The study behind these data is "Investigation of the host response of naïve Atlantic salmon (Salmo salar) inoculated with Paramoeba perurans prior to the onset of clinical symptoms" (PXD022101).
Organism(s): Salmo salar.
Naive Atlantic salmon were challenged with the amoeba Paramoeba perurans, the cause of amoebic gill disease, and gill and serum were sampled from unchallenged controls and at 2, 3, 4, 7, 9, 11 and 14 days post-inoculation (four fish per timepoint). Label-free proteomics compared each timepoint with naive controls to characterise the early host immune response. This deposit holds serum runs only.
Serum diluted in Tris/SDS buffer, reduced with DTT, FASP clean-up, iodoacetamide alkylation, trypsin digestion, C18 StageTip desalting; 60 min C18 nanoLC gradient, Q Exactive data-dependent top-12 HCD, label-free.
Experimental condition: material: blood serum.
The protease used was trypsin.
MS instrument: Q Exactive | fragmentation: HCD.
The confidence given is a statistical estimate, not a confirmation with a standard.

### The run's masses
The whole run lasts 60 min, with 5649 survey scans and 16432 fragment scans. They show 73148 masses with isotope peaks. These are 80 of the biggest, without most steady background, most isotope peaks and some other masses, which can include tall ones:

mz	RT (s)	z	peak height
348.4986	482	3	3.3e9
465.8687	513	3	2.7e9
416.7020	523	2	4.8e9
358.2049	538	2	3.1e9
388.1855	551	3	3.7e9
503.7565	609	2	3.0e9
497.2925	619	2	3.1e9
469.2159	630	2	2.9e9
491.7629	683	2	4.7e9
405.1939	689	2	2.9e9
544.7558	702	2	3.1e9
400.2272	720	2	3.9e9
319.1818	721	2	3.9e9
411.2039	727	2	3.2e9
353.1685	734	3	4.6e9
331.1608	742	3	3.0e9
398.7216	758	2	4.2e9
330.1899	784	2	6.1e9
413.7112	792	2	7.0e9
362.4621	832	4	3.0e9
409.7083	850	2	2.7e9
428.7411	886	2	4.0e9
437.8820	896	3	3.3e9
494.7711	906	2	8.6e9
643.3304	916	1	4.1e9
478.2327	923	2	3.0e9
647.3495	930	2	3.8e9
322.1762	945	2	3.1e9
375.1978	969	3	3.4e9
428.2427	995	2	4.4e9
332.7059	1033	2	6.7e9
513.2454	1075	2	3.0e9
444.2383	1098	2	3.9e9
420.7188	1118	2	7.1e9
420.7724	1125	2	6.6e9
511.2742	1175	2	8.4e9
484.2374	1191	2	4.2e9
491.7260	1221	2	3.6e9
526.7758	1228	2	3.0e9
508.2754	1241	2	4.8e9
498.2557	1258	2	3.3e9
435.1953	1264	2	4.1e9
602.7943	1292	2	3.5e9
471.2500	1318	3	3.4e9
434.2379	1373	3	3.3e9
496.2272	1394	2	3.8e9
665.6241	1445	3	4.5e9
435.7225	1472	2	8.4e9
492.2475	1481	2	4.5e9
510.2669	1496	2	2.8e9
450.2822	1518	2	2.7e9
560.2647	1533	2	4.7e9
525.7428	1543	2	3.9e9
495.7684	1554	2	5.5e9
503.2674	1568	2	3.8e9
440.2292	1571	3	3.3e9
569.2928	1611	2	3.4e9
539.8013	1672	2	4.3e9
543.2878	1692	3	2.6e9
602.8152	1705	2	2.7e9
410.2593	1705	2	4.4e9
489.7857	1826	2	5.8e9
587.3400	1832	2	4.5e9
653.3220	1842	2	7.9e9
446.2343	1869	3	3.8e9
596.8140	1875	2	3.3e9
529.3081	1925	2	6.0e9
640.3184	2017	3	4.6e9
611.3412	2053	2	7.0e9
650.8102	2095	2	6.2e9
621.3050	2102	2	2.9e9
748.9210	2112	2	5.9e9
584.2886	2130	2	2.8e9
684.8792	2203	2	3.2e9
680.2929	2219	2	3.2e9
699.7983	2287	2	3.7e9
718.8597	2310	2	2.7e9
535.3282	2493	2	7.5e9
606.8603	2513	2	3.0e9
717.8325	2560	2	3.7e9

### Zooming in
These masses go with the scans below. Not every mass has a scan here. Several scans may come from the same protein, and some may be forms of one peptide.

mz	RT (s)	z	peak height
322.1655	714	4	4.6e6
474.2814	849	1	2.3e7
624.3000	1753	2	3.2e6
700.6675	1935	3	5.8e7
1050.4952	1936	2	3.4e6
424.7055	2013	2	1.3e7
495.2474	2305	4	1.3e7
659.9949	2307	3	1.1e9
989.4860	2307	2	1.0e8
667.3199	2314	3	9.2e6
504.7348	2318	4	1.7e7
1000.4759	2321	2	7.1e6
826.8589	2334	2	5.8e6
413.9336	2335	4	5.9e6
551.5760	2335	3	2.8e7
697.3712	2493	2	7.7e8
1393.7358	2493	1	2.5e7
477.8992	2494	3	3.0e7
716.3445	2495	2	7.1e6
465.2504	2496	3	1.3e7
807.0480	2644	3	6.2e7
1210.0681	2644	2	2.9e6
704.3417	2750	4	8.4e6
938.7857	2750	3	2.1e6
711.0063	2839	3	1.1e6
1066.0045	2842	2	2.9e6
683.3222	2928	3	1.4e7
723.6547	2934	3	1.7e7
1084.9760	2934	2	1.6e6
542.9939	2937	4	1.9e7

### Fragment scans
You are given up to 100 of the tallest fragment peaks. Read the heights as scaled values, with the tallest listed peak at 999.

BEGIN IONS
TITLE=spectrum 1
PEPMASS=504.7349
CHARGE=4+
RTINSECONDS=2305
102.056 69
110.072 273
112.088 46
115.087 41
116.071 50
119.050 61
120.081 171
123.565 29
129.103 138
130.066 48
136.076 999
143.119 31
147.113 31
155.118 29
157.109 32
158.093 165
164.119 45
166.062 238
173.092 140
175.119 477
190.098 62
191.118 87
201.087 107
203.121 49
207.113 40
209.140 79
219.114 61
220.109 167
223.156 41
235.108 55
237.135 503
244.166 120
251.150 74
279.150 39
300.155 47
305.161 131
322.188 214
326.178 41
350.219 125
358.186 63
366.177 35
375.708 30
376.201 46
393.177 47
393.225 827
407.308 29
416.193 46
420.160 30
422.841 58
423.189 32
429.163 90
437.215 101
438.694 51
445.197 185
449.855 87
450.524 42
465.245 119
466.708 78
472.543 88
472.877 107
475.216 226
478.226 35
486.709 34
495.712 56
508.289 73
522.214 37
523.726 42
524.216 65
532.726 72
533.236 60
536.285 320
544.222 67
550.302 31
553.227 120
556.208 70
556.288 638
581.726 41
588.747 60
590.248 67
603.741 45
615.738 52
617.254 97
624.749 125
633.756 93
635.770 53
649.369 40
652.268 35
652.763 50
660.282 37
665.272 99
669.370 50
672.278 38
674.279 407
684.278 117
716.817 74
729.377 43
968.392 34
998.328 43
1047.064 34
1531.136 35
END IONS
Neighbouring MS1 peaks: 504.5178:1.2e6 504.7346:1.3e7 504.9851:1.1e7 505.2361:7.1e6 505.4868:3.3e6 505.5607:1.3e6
Best hit: VHLDAITSDDAGNIYAFR with a potassium ion in place of a proton (+37.956 Da); the site is not settled [high, 90%]
Marked peaks:
y1	175.119
y2	322.188
y3	393.225
y4	556.288
y5	669.370
y10^2	590.248
y11^2	633.756
y12^2	684.278
b2	237.135
b3	350.219
b4	465.245
b5	536.285
b6	649.369
b7^2	375.708
b9^2	495.712
b10^2	553.227
b11^2	588.747
b12^2	617.254
b13^2	674.279
y1-18	157.109
y1-17	158.093
y2-17	305.161
y3-17	376.201
y10-17^2	581.726
y11-18^2	624.749
b9-18^2	486.709
b10-18^2	544.222
b13-18^2	665.272
a2	209.140
a5	508.289
int AF-28	191.118
int YA-28	207.113
int AF	219.114
int HL-28	223.156
int YA	235.108
int HL	251.150
int LDA	300.155
int HLD	366.177
int HLDA	437.215
imm. H	110.072
imm. R-17	112.088
imm. F	120.081
imm. Y	136.076

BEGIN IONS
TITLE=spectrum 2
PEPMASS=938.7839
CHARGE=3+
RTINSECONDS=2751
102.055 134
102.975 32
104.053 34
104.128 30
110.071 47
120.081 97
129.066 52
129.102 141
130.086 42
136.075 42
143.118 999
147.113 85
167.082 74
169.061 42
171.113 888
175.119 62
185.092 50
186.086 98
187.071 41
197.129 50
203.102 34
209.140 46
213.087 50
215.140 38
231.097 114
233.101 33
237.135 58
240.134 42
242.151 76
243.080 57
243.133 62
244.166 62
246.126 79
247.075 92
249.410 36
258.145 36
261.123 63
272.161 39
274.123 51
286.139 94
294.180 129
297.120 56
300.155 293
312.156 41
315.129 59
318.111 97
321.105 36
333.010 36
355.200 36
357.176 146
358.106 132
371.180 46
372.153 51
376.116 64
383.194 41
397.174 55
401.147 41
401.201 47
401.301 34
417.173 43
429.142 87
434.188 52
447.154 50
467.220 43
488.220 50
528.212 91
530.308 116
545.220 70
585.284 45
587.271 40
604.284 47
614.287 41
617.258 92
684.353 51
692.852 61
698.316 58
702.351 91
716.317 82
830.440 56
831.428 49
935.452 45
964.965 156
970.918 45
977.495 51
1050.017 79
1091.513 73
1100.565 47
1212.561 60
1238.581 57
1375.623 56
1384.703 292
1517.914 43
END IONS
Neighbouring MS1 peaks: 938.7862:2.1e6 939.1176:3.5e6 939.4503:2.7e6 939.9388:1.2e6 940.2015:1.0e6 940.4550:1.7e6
Best hit: GLEMDAVAVTEEGQPYFFKGDHVFK [very high, 99%]
Marked peaks:
y1	147.113
y2	294.180
y3^2	197.129
y4	530.308
y6	702.351
y7	830.440
y11	1384.703
y11^2	692.852
y16^2	964.965
y18^2	1050.017
b2	171.113
b3	300.155
b6	617.258
b7	716.317
y1-18	129.102
y1-17	130.086
y6-18	684.353
b5-18	528.212
b7-18	698.316
a2	143.118
a3	272.161
int GQ	186.086
int DA	187.071
int TE-28	203.102
int HV-28	209.140
int TE-18	213.087
int LE-28	215.140
int TE	231.097
int HV	237.135
int AVA	242.151
int LE	243.133
int MD	247.075
int PY	261.123
int DAV	286.139
int EGQ-18	297.120
int EGQ	315.129
int MDA	318.111
int DAVA	357.176
int EMD-18	358.106
int EMD	376.116
int AVTE	401.201
int EMDA	447.154
imm. E	102.055
imm. M	104.053
imm. H	110.071
imm. F	120.081
imm. Y	136.075

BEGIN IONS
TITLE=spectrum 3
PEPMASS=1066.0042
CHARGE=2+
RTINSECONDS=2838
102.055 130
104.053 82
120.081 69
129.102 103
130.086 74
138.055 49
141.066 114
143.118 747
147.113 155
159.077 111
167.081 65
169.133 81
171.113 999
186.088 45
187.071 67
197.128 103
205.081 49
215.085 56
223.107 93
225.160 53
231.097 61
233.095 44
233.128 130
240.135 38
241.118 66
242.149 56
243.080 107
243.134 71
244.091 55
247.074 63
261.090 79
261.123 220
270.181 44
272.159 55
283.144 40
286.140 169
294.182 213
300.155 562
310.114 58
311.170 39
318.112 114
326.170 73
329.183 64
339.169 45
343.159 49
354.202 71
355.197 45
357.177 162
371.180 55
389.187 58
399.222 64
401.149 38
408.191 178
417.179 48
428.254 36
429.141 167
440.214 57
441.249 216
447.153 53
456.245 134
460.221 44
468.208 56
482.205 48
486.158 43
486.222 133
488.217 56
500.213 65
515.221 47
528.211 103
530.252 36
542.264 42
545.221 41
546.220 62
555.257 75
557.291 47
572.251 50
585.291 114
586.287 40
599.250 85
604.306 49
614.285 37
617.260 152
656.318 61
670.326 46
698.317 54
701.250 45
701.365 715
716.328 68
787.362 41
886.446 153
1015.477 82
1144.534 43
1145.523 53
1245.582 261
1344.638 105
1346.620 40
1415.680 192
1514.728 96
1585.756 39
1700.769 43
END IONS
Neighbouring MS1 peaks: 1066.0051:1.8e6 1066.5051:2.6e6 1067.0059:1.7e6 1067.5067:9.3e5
Compared with scan 2, this peptide measures about 683.34 Da lighter. Recurring here: scan 2's b2, b3, b6, b7, y1 and y2. Moved by the same mass: that scan's y11 to 701.365 (y5 here).
Best hit: GLEMDAVAVTEEGQPYFFK [very high, 99%]
Marked peaks:
y1	147.113
y2	294.182
y3	441.249
y4	604.306
y5	701.365
y8	1015.477
y9	1144.534
y11	1344.638
y12	1415.680
y13	1514.728
b2	171.113
b3	300.155
b5	546.220
b6	617.260
b7	716.328
b8	787.362
b9	886.446
b12	1245.582
y1-18	129.102
y1-17	130.086
y10-18^2	614.285
b5-18	528.211
b6-18	599.250
b7-18	698.317
a2	143.118
a3	272.159
int DA-28	159.077
int GQ	186.088
int DA	187.071
int TE	231.097
int EM-28	233.095
int PY-28	233.128
int AVA	242.149
int EM-18	243.080
int LE	243.134
int MD	247.074
int EM	261.090
int PY	261.123
int VAV	270.181
int DAV	286.140
int MDA	318.112
int DAVA	357.177
int PYF	408.191
int MDAV	417.179
int EMDA	447.153
int PYFF	555.257
imm. E	102.055
imm. M	104.053
imm. F	120.081

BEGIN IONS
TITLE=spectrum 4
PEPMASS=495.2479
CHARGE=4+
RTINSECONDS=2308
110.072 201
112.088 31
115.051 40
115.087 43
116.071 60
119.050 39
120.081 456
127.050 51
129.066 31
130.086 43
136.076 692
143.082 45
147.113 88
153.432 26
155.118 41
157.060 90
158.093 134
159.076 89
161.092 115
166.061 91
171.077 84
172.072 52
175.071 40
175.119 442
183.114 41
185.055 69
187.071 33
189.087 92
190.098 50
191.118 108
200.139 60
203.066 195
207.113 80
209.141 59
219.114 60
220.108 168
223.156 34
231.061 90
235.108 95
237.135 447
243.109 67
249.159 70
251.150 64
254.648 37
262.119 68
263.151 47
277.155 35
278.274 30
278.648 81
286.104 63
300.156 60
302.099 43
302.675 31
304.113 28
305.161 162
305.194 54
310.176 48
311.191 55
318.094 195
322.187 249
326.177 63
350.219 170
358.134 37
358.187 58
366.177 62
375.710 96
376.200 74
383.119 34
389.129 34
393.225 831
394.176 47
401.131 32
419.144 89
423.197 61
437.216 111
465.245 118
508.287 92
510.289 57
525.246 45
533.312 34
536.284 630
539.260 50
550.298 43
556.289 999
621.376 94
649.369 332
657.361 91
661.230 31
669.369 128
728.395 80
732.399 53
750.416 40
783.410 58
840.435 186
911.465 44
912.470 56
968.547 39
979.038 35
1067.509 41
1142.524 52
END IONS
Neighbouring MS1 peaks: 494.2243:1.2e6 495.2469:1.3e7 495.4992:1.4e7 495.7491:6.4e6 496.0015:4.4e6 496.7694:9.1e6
Compared with scan 1, the neutral mass is about 37.95 Da lighter. Recurring here: that scan's b5, b6, b7^2, y1, y2, y3, y4 and y5.
Best hit: VHLDAITSDDAGNIYAFR [very high, 99%]
Marked peaks:
y1	175.119
y2	322.187
y3	393.225
y4	556.289
y4^2	278.648
y5	669.369
y6	783.410
y7	840.435
y8	911.465
b2	237.135
b3	350.219
b4	465.245
b5	536.284
b6	649.369
b7	750.416
b7^2	375.710
b10	1067.509
y1-17	158.093
y2-17	305.161
y3-17	376.200
y4-17	539.260
b7-18	732.399
b10-18^2	525.246
a2	209.141
a5	508.287
a6	621.376
int AG	129.066
int DA-28	159.076
int TS-28	161.092
int TS-18	171.077
int GN	172.072
int SD-28	175.071
int SD-18	185.055
int DA	187.071
int TS	189.087
int AF-28	191.118
int SD	203.066
int YA-28	207.113
int AF	219.114
int HL-28	223.156
int DD	231.061
int YA	235.108
int AGN	243.109
int IY-28	249.159
int HL	251.150
int IY	277.155
int TSD-18	286.104
int LDA	300.156
int DDA	302.099
int TSD	304.113
int SDD	318.094
int DAGN	358.134
int HLD	366.177
int SDDA	389.129
int TSDD	419.144
int HLDA	437.216
imm. H	110.072
imm. R-17	112.088
imm. F	120.081
imm. Y	136.076

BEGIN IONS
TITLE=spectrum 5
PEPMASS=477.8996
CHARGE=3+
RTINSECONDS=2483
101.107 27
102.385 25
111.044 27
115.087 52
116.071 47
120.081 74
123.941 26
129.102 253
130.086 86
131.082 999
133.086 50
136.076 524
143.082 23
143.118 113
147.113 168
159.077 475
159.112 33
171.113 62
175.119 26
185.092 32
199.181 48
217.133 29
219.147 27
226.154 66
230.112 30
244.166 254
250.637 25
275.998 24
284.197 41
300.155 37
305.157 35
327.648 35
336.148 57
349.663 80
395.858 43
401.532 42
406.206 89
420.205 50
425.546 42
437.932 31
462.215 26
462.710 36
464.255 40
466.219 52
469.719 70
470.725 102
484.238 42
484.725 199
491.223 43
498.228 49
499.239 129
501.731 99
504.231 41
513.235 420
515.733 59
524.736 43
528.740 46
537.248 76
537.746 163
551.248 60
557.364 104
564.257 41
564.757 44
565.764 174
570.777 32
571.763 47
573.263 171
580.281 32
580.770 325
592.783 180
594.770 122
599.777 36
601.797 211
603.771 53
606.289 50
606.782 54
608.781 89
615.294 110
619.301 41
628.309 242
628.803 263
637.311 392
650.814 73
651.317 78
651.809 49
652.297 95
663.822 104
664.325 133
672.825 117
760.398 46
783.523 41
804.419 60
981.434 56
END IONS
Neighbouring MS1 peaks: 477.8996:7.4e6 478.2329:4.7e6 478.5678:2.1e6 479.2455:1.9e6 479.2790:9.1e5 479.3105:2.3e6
Best hit: SAAPFTLIEGYPK + a calcium ion in place of two protons (+37.947 Da) (site open) [high, 90%]
Marked peaks:
y1	147.113
y2	244.166
y4	464.255
y10^2	601.797
y10^3	401.532
y11^2	637.311
y12^2	672.825
b2	159.077
b3	230.112
y1-18	129.102
y1-17	130.086
y2-18	226.154
y7-18^2	420.205
y8-18^2	470.725
y10-18^2	592.783
y11-18^2	628.309
y11-17^2	628.803
y12-18^2	663.822
y12-17^2	664.325
a2	131.082
int AA-28	115.087
int AA	143.082
imm. K	101.107
imm. F	120.081
imm. Y	136.076

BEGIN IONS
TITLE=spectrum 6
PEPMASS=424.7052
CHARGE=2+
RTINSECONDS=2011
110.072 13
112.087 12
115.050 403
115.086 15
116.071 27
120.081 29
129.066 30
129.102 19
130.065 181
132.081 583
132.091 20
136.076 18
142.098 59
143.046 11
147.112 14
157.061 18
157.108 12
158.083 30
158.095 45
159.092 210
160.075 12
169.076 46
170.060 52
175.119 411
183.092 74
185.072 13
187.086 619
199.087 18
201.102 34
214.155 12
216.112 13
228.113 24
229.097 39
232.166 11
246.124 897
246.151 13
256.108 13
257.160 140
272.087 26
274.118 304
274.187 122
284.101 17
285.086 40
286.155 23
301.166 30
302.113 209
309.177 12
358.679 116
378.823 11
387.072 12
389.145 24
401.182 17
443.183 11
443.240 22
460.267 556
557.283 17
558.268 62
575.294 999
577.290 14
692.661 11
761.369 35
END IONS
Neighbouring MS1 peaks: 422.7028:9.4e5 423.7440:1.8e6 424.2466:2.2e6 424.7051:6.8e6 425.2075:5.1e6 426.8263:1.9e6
Best hit: AAMDRER [very low, 35%]
Marked peaks:
y1	175.119
y3	460.267
y4	575.294
b3	274.118
b4	389.145
y1-18	157.108
y1-17	158.095
y2-18	286.155
y3-17	443.240
y4-18	557.283
y4-17	558.268
b3-18	256.108
a2	115.086
a3	246.124
imm. R-17	112.087

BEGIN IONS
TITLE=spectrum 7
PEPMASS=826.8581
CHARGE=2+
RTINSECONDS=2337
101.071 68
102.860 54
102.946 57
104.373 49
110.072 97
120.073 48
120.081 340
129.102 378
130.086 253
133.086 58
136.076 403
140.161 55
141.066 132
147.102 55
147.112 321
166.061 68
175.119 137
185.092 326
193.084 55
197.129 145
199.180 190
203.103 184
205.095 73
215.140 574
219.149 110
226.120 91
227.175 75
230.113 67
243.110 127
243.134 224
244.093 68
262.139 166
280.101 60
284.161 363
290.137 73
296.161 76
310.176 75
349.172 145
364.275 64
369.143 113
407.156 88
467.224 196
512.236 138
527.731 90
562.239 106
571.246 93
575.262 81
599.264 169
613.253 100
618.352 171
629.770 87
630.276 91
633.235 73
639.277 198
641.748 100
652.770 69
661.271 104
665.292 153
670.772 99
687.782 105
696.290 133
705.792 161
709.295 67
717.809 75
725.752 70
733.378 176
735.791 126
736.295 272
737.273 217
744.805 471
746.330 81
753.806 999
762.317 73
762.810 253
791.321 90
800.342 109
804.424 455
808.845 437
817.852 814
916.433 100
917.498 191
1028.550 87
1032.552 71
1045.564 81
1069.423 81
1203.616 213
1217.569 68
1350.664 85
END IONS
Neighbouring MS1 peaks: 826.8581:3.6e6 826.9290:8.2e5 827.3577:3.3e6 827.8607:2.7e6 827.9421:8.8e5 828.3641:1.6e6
Best hit: ELANGVDAVFSYSDK + a calcium ion in place of two protons (+37.947 Da) (site open) [high, 90%]
Marked peaks:
y1	147.112
y2	262.139
y3	349.172
y4	512.236
y5	599.264
y6	746.330
y8	916.433
y9	1069.423
y11^2	613.253
y13^2	705.792
b2	243.134
b7	737.273
y1-18	129.102
y1-17	130.086
y12-18^2	661.271
b3-18	296.161
b5-18	467.224
a2	215.140
precursor-18^2	817.852
int ANG	243.110
imm. F	120.081
imm. Y	136.076

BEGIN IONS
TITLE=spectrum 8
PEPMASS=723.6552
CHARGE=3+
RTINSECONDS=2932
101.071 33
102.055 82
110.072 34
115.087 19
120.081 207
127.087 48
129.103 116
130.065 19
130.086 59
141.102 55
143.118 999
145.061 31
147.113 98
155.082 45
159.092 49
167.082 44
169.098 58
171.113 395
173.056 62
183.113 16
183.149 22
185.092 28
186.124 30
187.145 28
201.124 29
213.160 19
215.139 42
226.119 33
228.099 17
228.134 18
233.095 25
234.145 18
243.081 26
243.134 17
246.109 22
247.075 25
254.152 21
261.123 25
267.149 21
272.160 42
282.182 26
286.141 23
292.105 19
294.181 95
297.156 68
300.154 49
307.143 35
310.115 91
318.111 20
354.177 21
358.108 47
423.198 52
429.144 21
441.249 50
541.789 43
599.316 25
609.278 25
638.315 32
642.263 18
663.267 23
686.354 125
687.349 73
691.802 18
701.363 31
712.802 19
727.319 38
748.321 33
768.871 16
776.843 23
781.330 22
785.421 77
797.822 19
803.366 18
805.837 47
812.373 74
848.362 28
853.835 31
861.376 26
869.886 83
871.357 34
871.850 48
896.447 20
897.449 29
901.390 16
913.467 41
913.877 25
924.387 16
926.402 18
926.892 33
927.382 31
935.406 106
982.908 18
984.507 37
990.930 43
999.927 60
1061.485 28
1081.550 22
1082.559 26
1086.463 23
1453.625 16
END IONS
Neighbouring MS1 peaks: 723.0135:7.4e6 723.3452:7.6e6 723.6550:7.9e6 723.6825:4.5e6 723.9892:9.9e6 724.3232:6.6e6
Compared with scan 3, the neutral mass is about 37.95 Da heavier. Shared peaks include that scan's b2, b3, y1, y2, y3 and y5. Shifted by that mass: scan 3's y12 to 1453.625.
Best hit: GLEMDAVAVTEEGQPYFFK with a calcium ion in place of two protons (+37.947 Da) (unlocalised) [high, 90%]
Marked peaks:
y1	147.113
y2	294.181
y3	441.249
y5	701.363
y10^2	642.263
y11^2	691.802
y12	1453.625
y12^2	727.319
y14^2	812.373
y15^2	869.886
y16^2	935.406
y17^2	999.927
b2	171.113
b3	300.154
y1-18	129.103
y1-17	130.086
y14-18^2	803.366
y15-17^2	861.376
y16-18^2	926.402
y16-17^2	926.892
y17-18^2	990.930
a2	143.118
a3	272.160
int VT-18	183.113
int VT	201.124
int LE-28	215.139
int QP	226.119
int LE	243.134
int MD	247.075
int PY	261.123
int DAV	286.141
int MDA	318.111
imm. Q	101.071
imm. E	102.055
imm. F	120.081

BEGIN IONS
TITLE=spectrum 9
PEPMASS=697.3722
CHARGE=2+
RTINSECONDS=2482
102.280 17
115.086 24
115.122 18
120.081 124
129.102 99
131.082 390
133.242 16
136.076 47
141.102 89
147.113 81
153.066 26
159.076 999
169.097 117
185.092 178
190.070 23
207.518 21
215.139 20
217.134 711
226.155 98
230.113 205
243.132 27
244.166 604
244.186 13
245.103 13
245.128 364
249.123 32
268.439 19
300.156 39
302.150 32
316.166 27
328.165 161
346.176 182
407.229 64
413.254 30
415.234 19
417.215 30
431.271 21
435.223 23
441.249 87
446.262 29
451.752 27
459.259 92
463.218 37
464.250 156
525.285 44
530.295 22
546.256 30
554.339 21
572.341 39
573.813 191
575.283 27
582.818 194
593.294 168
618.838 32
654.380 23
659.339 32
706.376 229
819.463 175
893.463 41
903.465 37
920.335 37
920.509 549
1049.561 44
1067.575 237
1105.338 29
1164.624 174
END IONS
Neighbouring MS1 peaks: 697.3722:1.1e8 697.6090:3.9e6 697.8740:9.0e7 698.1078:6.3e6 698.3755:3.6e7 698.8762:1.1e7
Against scan 5, the neutral mass is about 37.95 Da lighter. Shared peaks include that scan's b2, b3, y1, y2 and y4. Moved by the same mass, divided by the ion's charge: that scan's y10^2 to 582.818.
Best hit: SAAPFTLIEGYPK [very high, 99%]
Marked peaks:
y1	147.113
y2	244.166
y3	407.229
y4	464.250
y5	593.294
y6	706.376
y7	819.463
y8	920.509
y9	1067.575
y10	1164.624
y10^2	582.818
b2	159.076
b3	230.113
b6	575.283
y1-18	129.102
y2-18	226.155
y8-18^2	451.752
y9-18	1049.561
y9-18^2	525.285
y10-18^2	573.813
a2	131.082
int AP-28	141.102
int AP	169.097
int TL	215.139
int PF-28	217.134
int IE	243.132
int PF	245.128
int FT	249.123
int IEG	300.156
int APF	316.166
int PFT-18	328.165
int PFT	346.176
int APFT	417.215
int PFTL	459.259
int IEGY	463.218
int PFTLI	572.341
imm. F	120.081
imm. Y	136.076

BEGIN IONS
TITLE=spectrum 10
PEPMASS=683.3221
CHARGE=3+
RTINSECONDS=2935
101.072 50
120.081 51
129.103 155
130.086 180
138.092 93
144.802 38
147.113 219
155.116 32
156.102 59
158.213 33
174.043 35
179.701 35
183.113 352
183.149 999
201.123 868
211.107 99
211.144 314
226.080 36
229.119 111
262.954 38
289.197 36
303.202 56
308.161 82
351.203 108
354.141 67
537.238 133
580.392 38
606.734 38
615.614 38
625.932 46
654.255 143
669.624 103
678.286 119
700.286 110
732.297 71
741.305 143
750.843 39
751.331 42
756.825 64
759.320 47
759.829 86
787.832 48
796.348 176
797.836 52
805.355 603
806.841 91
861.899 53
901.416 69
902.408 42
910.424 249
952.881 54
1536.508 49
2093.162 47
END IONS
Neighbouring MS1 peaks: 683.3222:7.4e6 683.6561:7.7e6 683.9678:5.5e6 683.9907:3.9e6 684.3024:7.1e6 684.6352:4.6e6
Best hit: EVPLPIAGIEAGMC(cam)GPDGVK with a calcium ion in place of two protons (+37.947 Da) (unlocalised) [low, 40%]
Marked peaks:
y1	147.113
y3	303.202
y14^2	700.286
y15^2	756.825
y16^2	805.355
y17^2	861.899
y18^2	910.424
b2	229.119
y1-18	129.103
y1-17	130.086
y16-18^2	796.348
y18-18^2	901.416
b2-18	211.107
b3-18	308.161
a2	201.123
int PL-28	183.149
int PL	211.144

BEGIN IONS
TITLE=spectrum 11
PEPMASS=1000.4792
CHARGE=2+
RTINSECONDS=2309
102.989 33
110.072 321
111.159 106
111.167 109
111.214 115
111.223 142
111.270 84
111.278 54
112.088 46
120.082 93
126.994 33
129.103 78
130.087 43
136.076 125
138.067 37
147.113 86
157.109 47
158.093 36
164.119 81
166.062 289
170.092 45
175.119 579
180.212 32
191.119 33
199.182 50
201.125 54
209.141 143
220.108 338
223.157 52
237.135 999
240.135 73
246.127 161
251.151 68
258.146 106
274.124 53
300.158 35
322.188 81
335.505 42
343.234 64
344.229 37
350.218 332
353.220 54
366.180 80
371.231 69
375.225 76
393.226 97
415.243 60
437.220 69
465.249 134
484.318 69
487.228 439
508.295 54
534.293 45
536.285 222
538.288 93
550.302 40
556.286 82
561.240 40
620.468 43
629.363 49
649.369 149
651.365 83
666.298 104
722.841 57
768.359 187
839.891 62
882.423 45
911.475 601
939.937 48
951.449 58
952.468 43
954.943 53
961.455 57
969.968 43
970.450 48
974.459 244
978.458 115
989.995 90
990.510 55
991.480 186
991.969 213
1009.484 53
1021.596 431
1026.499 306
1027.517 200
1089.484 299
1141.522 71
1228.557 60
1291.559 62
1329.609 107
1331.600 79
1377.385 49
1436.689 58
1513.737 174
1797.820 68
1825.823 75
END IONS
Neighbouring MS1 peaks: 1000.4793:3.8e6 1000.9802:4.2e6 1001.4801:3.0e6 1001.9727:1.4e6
Against scan 4, this peptide measures about 21.98 Da heavier. The peaks in common include that scan's b2, b3, y1, y2, y3, y4 and y8. Moved by the same mass: that scan's b4 to 487.228, b10 to 1089.484.
Best hit: VHLDAITSDDAGNIYAFR, carrying a sodium ion in place of a proton (+21.982 Da) at an undetermined site [high, 90%]
Marked peaks:
y1	175.119
y2	322.188
y3	393.226
y4	556.286
y8	911.475
y9	1026.499
y10	1141.522
y11	1228.557
y12	1329.609
y14	1513.737
y16^2	882.423
b2	237.135
b3	350.218
b4	487.228
b9	974.459
b10	1089.484
b13	1331.600
b13^2	666.298
b14^2	722.841
b16^2	839.891
b17	1825.823
y1-18	157.109
y1-17	158.093
y9-17	1009.484
a2	209.141
precursor-18^2	991.480
precursor-17^2	991.969
int HL-28	223.157
int HL	251.151
imm. H	110.072
imm. R-17	112.088
imm. F	120.082
imm. Y	136.076

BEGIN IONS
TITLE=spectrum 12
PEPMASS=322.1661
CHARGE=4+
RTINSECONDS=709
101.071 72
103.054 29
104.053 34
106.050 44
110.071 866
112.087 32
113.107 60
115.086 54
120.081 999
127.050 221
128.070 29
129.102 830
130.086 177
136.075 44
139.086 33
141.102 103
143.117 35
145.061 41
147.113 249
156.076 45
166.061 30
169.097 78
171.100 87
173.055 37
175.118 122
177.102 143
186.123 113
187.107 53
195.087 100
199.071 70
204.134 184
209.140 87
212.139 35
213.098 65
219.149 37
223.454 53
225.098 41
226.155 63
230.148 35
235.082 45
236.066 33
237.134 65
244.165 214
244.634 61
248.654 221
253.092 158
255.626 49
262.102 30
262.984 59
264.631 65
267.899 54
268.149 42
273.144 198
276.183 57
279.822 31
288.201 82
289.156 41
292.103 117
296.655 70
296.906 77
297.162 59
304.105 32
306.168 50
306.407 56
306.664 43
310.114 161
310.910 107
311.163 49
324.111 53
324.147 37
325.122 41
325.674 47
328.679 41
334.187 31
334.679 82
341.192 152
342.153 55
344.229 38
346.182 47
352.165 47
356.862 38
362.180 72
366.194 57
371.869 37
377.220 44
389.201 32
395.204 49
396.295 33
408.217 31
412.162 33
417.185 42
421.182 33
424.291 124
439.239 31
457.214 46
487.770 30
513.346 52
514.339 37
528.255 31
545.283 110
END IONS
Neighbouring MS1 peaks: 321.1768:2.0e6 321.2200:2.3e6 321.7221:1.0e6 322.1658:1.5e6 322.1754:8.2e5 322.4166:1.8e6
Best hit: GDHVFK(cam)GFHGK [moderate, 75%]
Marked peaks:
y1	147.113
y2	204.134
y3	341.192
y3^2	171.100
y4^2	244.634
y5	545.283
y5^2	273.144
y7^2	439.239
y9^3	371.869
b2	173.055
b3	310.114
y1-18	129.102
y1-17	130.086
y2-18	186.123
y2-17	187.107
y5-17	528.255
y5-17^2	264.631
b3-18	292.103
b6-18^2	362.180
a2	145.061
int GFH	342.153
imm. H	110.071
imm. F	120.081

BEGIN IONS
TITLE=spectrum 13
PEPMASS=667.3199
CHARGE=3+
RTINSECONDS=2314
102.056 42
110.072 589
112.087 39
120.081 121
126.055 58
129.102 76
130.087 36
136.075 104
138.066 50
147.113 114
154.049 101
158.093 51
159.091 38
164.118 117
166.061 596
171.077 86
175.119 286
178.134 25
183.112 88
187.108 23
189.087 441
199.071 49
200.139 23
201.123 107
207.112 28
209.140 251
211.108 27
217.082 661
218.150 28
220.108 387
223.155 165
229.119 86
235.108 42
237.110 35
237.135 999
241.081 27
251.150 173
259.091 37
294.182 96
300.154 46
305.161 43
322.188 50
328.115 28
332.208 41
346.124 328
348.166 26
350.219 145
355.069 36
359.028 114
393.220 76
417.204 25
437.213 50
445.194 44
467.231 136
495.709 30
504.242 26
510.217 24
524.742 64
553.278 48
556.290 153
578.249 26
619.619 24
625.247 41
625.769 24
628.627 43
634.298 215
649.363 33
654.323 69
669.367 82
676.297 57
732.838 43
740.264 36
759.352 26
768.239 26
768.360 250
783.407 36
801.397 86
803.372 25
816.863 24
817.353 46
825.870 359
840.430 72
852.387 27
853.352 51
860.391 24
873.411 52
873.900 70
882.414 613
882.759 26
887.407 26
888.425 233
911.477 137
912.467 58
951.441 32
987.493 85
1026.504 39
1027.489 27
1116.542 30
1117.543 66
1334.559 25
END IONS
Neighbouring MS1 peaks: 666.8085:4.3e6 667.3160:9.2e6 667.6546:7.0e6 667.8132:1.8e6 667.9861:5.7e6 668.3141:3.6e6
The same neutral mass as scan 11, at another charge and at about the same time. A modification may sit on another residue here, which would move the fragments between the two sites. Shared peaks include that scan's b2, b3, y1, y2, y3, y4, y8 and y16^2.
Best hit: VHLDAITSDDAGNIYAFR and a sodium ion in place of a proton (+21.982 Da), position not fixed by the fragments [high, 90%]
Marked peaks:
y1	175.119
y2	322.188
y3	393.220
y4	556.290
y5	669.367
y6	783.407
y7	840.430
y8	911.477
y9^2	524.742
y11^2	625.769
y12^2	676.297
y13^2	732.838
y14^2	768.360
y15^2	825.870
y16^2	882.414
y17^3	634.298
b2	237.135
b3	350.219
b6	649.363
y1-17	158.093
y2-17	305.161
y12-17	1334.559
y14-18^2	759.352
y15-18^2	816.863
y15-17^2	817.353
y16-18^2	873.411
y16-17^2	873.900
b3-18	332.208
a2	209.140
int TS-18	171.077
int TS	189.087
int LD-28	201.123
int YA-28	207.112
int HL-28	223.155
int LD	229.119
int YA	235.108
int HL	251.150
int LDA	300.154
int HLDA	437.213
imm. H	110.072
imm. R-17	112.087
imm. F	120.081
imm. Y	136.075

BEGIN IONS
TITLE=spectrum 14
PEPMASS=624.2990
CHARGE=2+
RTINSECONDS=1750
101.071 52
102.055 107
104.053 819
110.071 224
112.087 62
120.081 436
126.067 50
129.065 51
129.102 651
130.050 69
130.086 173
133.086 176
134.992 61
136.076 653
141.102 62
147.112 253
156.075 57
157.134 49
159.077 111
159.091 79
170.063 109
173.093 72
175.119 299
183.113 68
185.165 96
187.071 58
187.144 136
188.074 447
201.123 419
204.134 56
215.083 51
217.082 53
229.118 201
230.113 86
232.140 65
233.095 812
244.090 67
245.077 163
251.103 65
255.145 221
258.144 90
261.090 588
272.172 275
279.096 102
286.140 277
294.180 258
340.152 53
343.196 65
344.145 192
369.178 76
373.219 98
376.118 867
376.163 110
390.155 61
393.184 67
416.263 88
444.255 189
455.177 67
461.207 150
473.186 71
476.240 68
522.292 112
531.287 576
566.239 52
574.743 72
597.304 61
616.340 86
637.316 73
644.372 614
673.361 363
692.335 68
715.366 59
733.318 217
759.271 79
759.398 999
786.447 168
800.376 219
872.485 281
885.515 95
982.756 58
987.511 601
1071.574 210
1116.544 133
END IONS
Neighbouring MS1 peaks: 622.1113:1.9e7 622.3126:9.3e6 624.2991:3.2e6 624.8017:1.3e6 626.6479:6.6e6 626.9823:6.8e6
Best hit: MQ(deam)DIDLSATPR [very high, 99%]
Marked peaks:
y1	175.119
y2	272.172
y3	373.219
y4	444.255
y5	531.287
y6	644.372
y7	759.398
y8	872.485
y9	987.511
y10	1116.544
b2	261.090
b3	376.118
y2-17	255.145
a2	233.095
int SA	159.077
int AT	173.093
int LS-18	183.113
int LS	201.123
int Q(deam)D-28	217.082
int DI	229.118
int Q(deam)D	245.077
int DID	344.145
int Q(deam)DID	473.186
imm. M	104.053
imm. R-17	112.087

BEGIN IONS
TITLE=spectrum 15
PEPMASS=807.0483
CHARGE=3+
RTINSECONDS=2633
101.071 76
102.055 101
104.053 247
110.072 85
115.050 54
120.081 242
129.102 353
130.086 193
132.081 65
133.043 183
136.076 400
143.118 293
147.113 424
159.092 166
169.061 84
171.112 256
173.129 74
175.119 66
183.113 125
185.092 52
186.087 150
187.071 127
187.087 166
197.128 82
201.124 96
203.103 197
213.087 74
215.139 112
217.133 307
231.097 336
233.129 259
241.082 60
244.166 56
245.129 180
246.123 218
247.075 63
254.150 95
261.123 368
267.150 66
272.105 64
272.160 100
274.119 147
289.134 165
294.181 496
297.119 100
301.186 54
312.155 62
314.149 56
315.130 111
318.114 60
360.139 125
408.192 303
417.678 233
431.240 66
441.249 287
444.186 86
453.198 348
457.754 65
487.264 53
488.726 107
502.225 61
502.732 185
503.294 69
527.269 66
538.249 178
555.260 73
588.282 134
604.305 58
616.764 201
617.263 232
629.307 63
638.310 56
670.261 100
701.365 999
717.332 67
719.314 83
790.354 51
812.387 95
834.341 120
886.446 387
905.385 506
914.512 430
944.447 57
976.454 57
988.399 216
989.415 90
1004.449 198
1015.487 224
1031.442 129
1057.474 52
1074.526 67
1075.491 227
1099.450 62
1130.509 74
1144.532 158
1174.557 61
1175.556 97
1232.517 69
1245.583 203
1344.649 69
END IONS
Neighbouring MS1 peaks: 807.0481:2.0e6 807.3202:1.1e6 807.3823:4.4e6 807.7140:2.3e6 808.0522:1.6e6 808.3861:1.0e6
Compared with scan 3, this peptide measures about 288.13 Da heavier. Shared peaks include that scan's y1, y2, y3, y5, y8, y9 and y11. Moved by the same mass: that scan's b3 to 588.282 (b5 here), b5 to 834.341 (b7 here), b6 to 905.385 (b8 here), b7 to 1004.449 (b9 here), b8 to 1075.491 (b10 here).
Best hit: C(cam)KGLEMDAVAVTEEGQPYFFK [very high, 99%]
Marked peaks:
y1	147.113
y2	294.181
y3	441.249
y5	701.365
y7	886.446
y8	1015.487
y9	1144.532
y10	1245.583
y11	1344.649
b2	289.134
b5	588.282
b6	719.314
b7	834.341
b7^2	417.678
b8	905.385
b8^2	453.198
b9	1004.449
b9^2	502.732
b10	1075.491
b10^2	538.249
b11	1174.557
b12^2	638.310
y1-18	129.102
y1-17	130.086
b2-17	272.105
b8-18^2	444.186
b10-18	1057.474
b12-18^2	629.307
a1	133.043
a9	976.454
int GL-28	143.118
int GL	171.112
int VT-28	173.129
int VT-18	183.113
int GQ	186.087
int DA	187.071
int VT	201.124
int TE-28	203.103
int TE-18	213.087
int TE	231.097
int PY-28	233.129
int MD	247.075
int AVT-18	254.150
int PY	261.123
int AVT	272.160
int EGQ-18	297.119
int EGQ	315.130
int MDA	318.114
int TEE	360.139
int PYF	408.192
int PYFF	555.260
imm. Q	101.071
imm. E	102.055
imm. M	104.053
imm. F	120.081
imm. Y	136.076

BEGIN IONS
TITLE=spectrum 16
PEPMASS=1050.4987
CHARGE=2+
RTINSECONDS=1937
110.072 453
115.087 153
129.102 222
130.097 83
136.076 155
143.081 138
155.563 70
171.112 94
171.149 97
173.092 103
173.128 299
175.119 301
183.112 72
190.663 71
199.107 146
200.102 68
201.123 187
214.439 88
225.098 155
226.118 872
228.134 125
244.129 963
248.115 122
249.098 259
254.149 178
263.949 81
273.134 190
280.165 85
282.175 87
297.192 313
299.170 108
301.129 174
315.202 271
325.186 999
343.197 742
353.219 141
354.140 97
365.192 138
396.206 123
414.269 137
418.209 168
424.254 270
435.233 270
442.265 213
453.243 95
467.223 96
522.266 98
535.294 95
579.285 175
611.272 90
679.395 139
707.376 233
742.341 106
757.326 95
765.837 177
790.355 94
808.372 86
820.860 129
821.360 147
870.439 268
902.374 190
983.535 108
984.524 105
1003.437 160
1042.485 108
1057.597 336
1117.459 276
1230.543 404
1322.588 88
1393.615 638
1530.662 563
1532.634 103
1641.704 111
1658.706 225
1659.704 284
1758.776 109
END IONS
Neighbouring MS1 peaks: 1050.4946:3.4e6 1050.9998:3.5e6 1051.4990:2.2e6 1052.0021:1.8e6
Best hit: AATVVQHYLNTC(cam)YGSPYR [very high, 99%]
Marked peaks:
y1	175.119
y3	435.233
y4	522.266
y5	579.285
y6	742.341
y7	902.374
y8	1003.437
y9	1117.459
y10	1230.543
y11	1393.615
y12	1530.662
y12^2	765.837
y13	1658.706
b2	143.081
b3	244.129
b4	343.197
b5	442.265
b7	707.376
b8	870.439
b9	983.535
y3-17	418.209
y12-17^2	757.326
y13-17	1641.704
y13-18^2	820.860
y13-17^2	821.360
b3-18	226.118
b4-18	325.186
b5-18	424.254
a2	115.087
a4	315.202
a5	414.269
int AT	173.092
int TV-28	173.128
int TV-18	183.112
int TV	201.123
int VQ	228.134
int HY-28	273.134
int HY	301.129
int VQH	365.192
imm. H	110.072
imm. Y	136.076
y13+i	1659.704

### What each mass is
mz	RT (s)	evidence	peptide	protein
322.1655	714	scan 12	GDHVFK(cam)GFHGK (uncertain)	hpxa, if the peptide is right
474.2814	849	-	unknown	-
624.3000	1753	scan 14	MQ(deam)DIDLSATPR	hpxb
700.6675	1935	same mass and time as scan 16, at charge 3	AATVVQHYLNTC(cam)YGSPYR	LXN
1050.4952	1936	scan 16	AATVVQHYLNTC(cam)YGSPYR	LXN
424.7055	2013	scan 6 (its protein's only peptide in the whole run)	AAMDRER (only a guess)	Myb/SANT-like DNA-binding domain-containing protein (A0A1S3MKW9), if the peptide is right (rests on one peptide)
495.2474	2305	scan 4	VHLDAITSDDAGNIYAFR	hpxa
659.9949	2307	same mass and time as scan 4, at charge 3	VHLDAITSDDAGNIYAFR	hpxa
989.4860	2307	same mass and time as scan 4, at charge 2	VHLDAITSDDAGNIYAFR	hpxa
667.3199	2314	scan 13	VHLDAITSDDAGNIYAFR with a sodium ion in place of a proton (+21.982 Da) (unlocalised)	hpxa
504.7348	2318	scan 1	VHLDAITSDDAGNIYAFR, carrying a potassium ion in place of a proton (+37.956 Da) at an undetermined site	hpxa
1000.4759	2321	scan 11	VHLDAITSDDAGNIYAFR with a sodium ion in place of a proton (+21.982 Da) (unlocalised)	hpxa
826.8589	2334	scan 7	ELANGVDAVFSYSDK and a calcium ion in place of two protons (+37.947 Da), position not fixed by the fragments	hpxb
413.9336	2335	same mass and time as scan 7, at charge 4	ELANGVDAVFSYSDK + a calcium ion in place of two protons (+37.947 Da) (site open)	hpxb
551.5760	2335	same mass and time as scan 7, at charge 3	ELANGVDAVFSYSDK plus a calcium ion in place of two protons (+37.947 Da), site not determined	hpxb
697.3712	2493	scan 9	SAAPFTLIEGYPK	hpxb
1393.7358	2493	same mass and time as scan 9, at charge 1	SAAPFTLIEGYPK	hpxb
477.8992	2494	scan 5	SAAPFTLIEGYPK and a calcium ion in place of two protons (+37.947 Da), position not fixed by the fragments	hpxb
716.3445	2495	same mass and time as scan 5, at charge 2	SAAPFTLIEGYPK plus a calcium ion in place of two protons (+37.947 Da), site not determined	hpxb
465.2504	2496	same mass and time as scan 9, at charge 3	SAAPFTLIEGYPK	hpxb
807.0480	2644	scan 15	C(cam)KGLEMDAVAVTEEGQPYFFK	hpxa
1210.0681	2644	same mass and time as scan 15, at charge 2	C(cam)KGLEMDAVAVTEEGQPYFFK	hpxa
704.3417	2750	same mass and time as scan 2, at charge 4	GLEMDAVAVTEEGQPYFFKGDHVFK	hpxa
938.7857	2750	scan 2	GLEMDAVAVTEEGQPYFFKGDHVFK	hpxa
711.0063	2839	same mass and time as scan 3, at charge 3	GLEMDAVAVTEEGQPYFFK	hpxa
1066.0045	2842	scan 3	GLEMDAVAVTEEGQPYFFK	hpxa
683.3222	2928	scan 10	EVPLPIAGIEAGMC(cam)GPDGVK + a calcium ion in place of two protons (+37.947 Da) (site open) (only a guess)	hpxb, if the peptide is right
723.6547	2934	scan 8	GLEMDAVAVTEEGQPYFFK, carrying a calcium ion in place of two protons (+37.947 Da) at an undetermined site	hpxa
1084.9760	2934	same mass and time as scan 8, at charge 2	GLEMDAVAVTEEGQPYFFK, carrying a calcium ion in place of two protons (+37.947 Da) at an undetermined site	hpxa
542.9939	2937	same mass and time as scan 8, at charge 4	GLEMDAVAVTEEGQPYFFK with a calcium ion in place of two protons (+37.947 Da) (unlocalised)	hpxa

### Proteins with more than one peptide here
- Scans 1, 2, 3, 4, 8, 11, 13 and 15: 4 peptides of Hemopexin (hpxa, A0A1S3PQV6). These scans cover residues 52-78 and 262-279 of its 448 residues. Scan 12 may belong here too.
- Scans 5, 7, 9 and 14: 3 peptides of Hemopexin (hpxb, A0A1S3MVQ2). These scans cover residues 297-311, 325-337 and 369-379 of its 440 residues. Scan 10 may belong here too.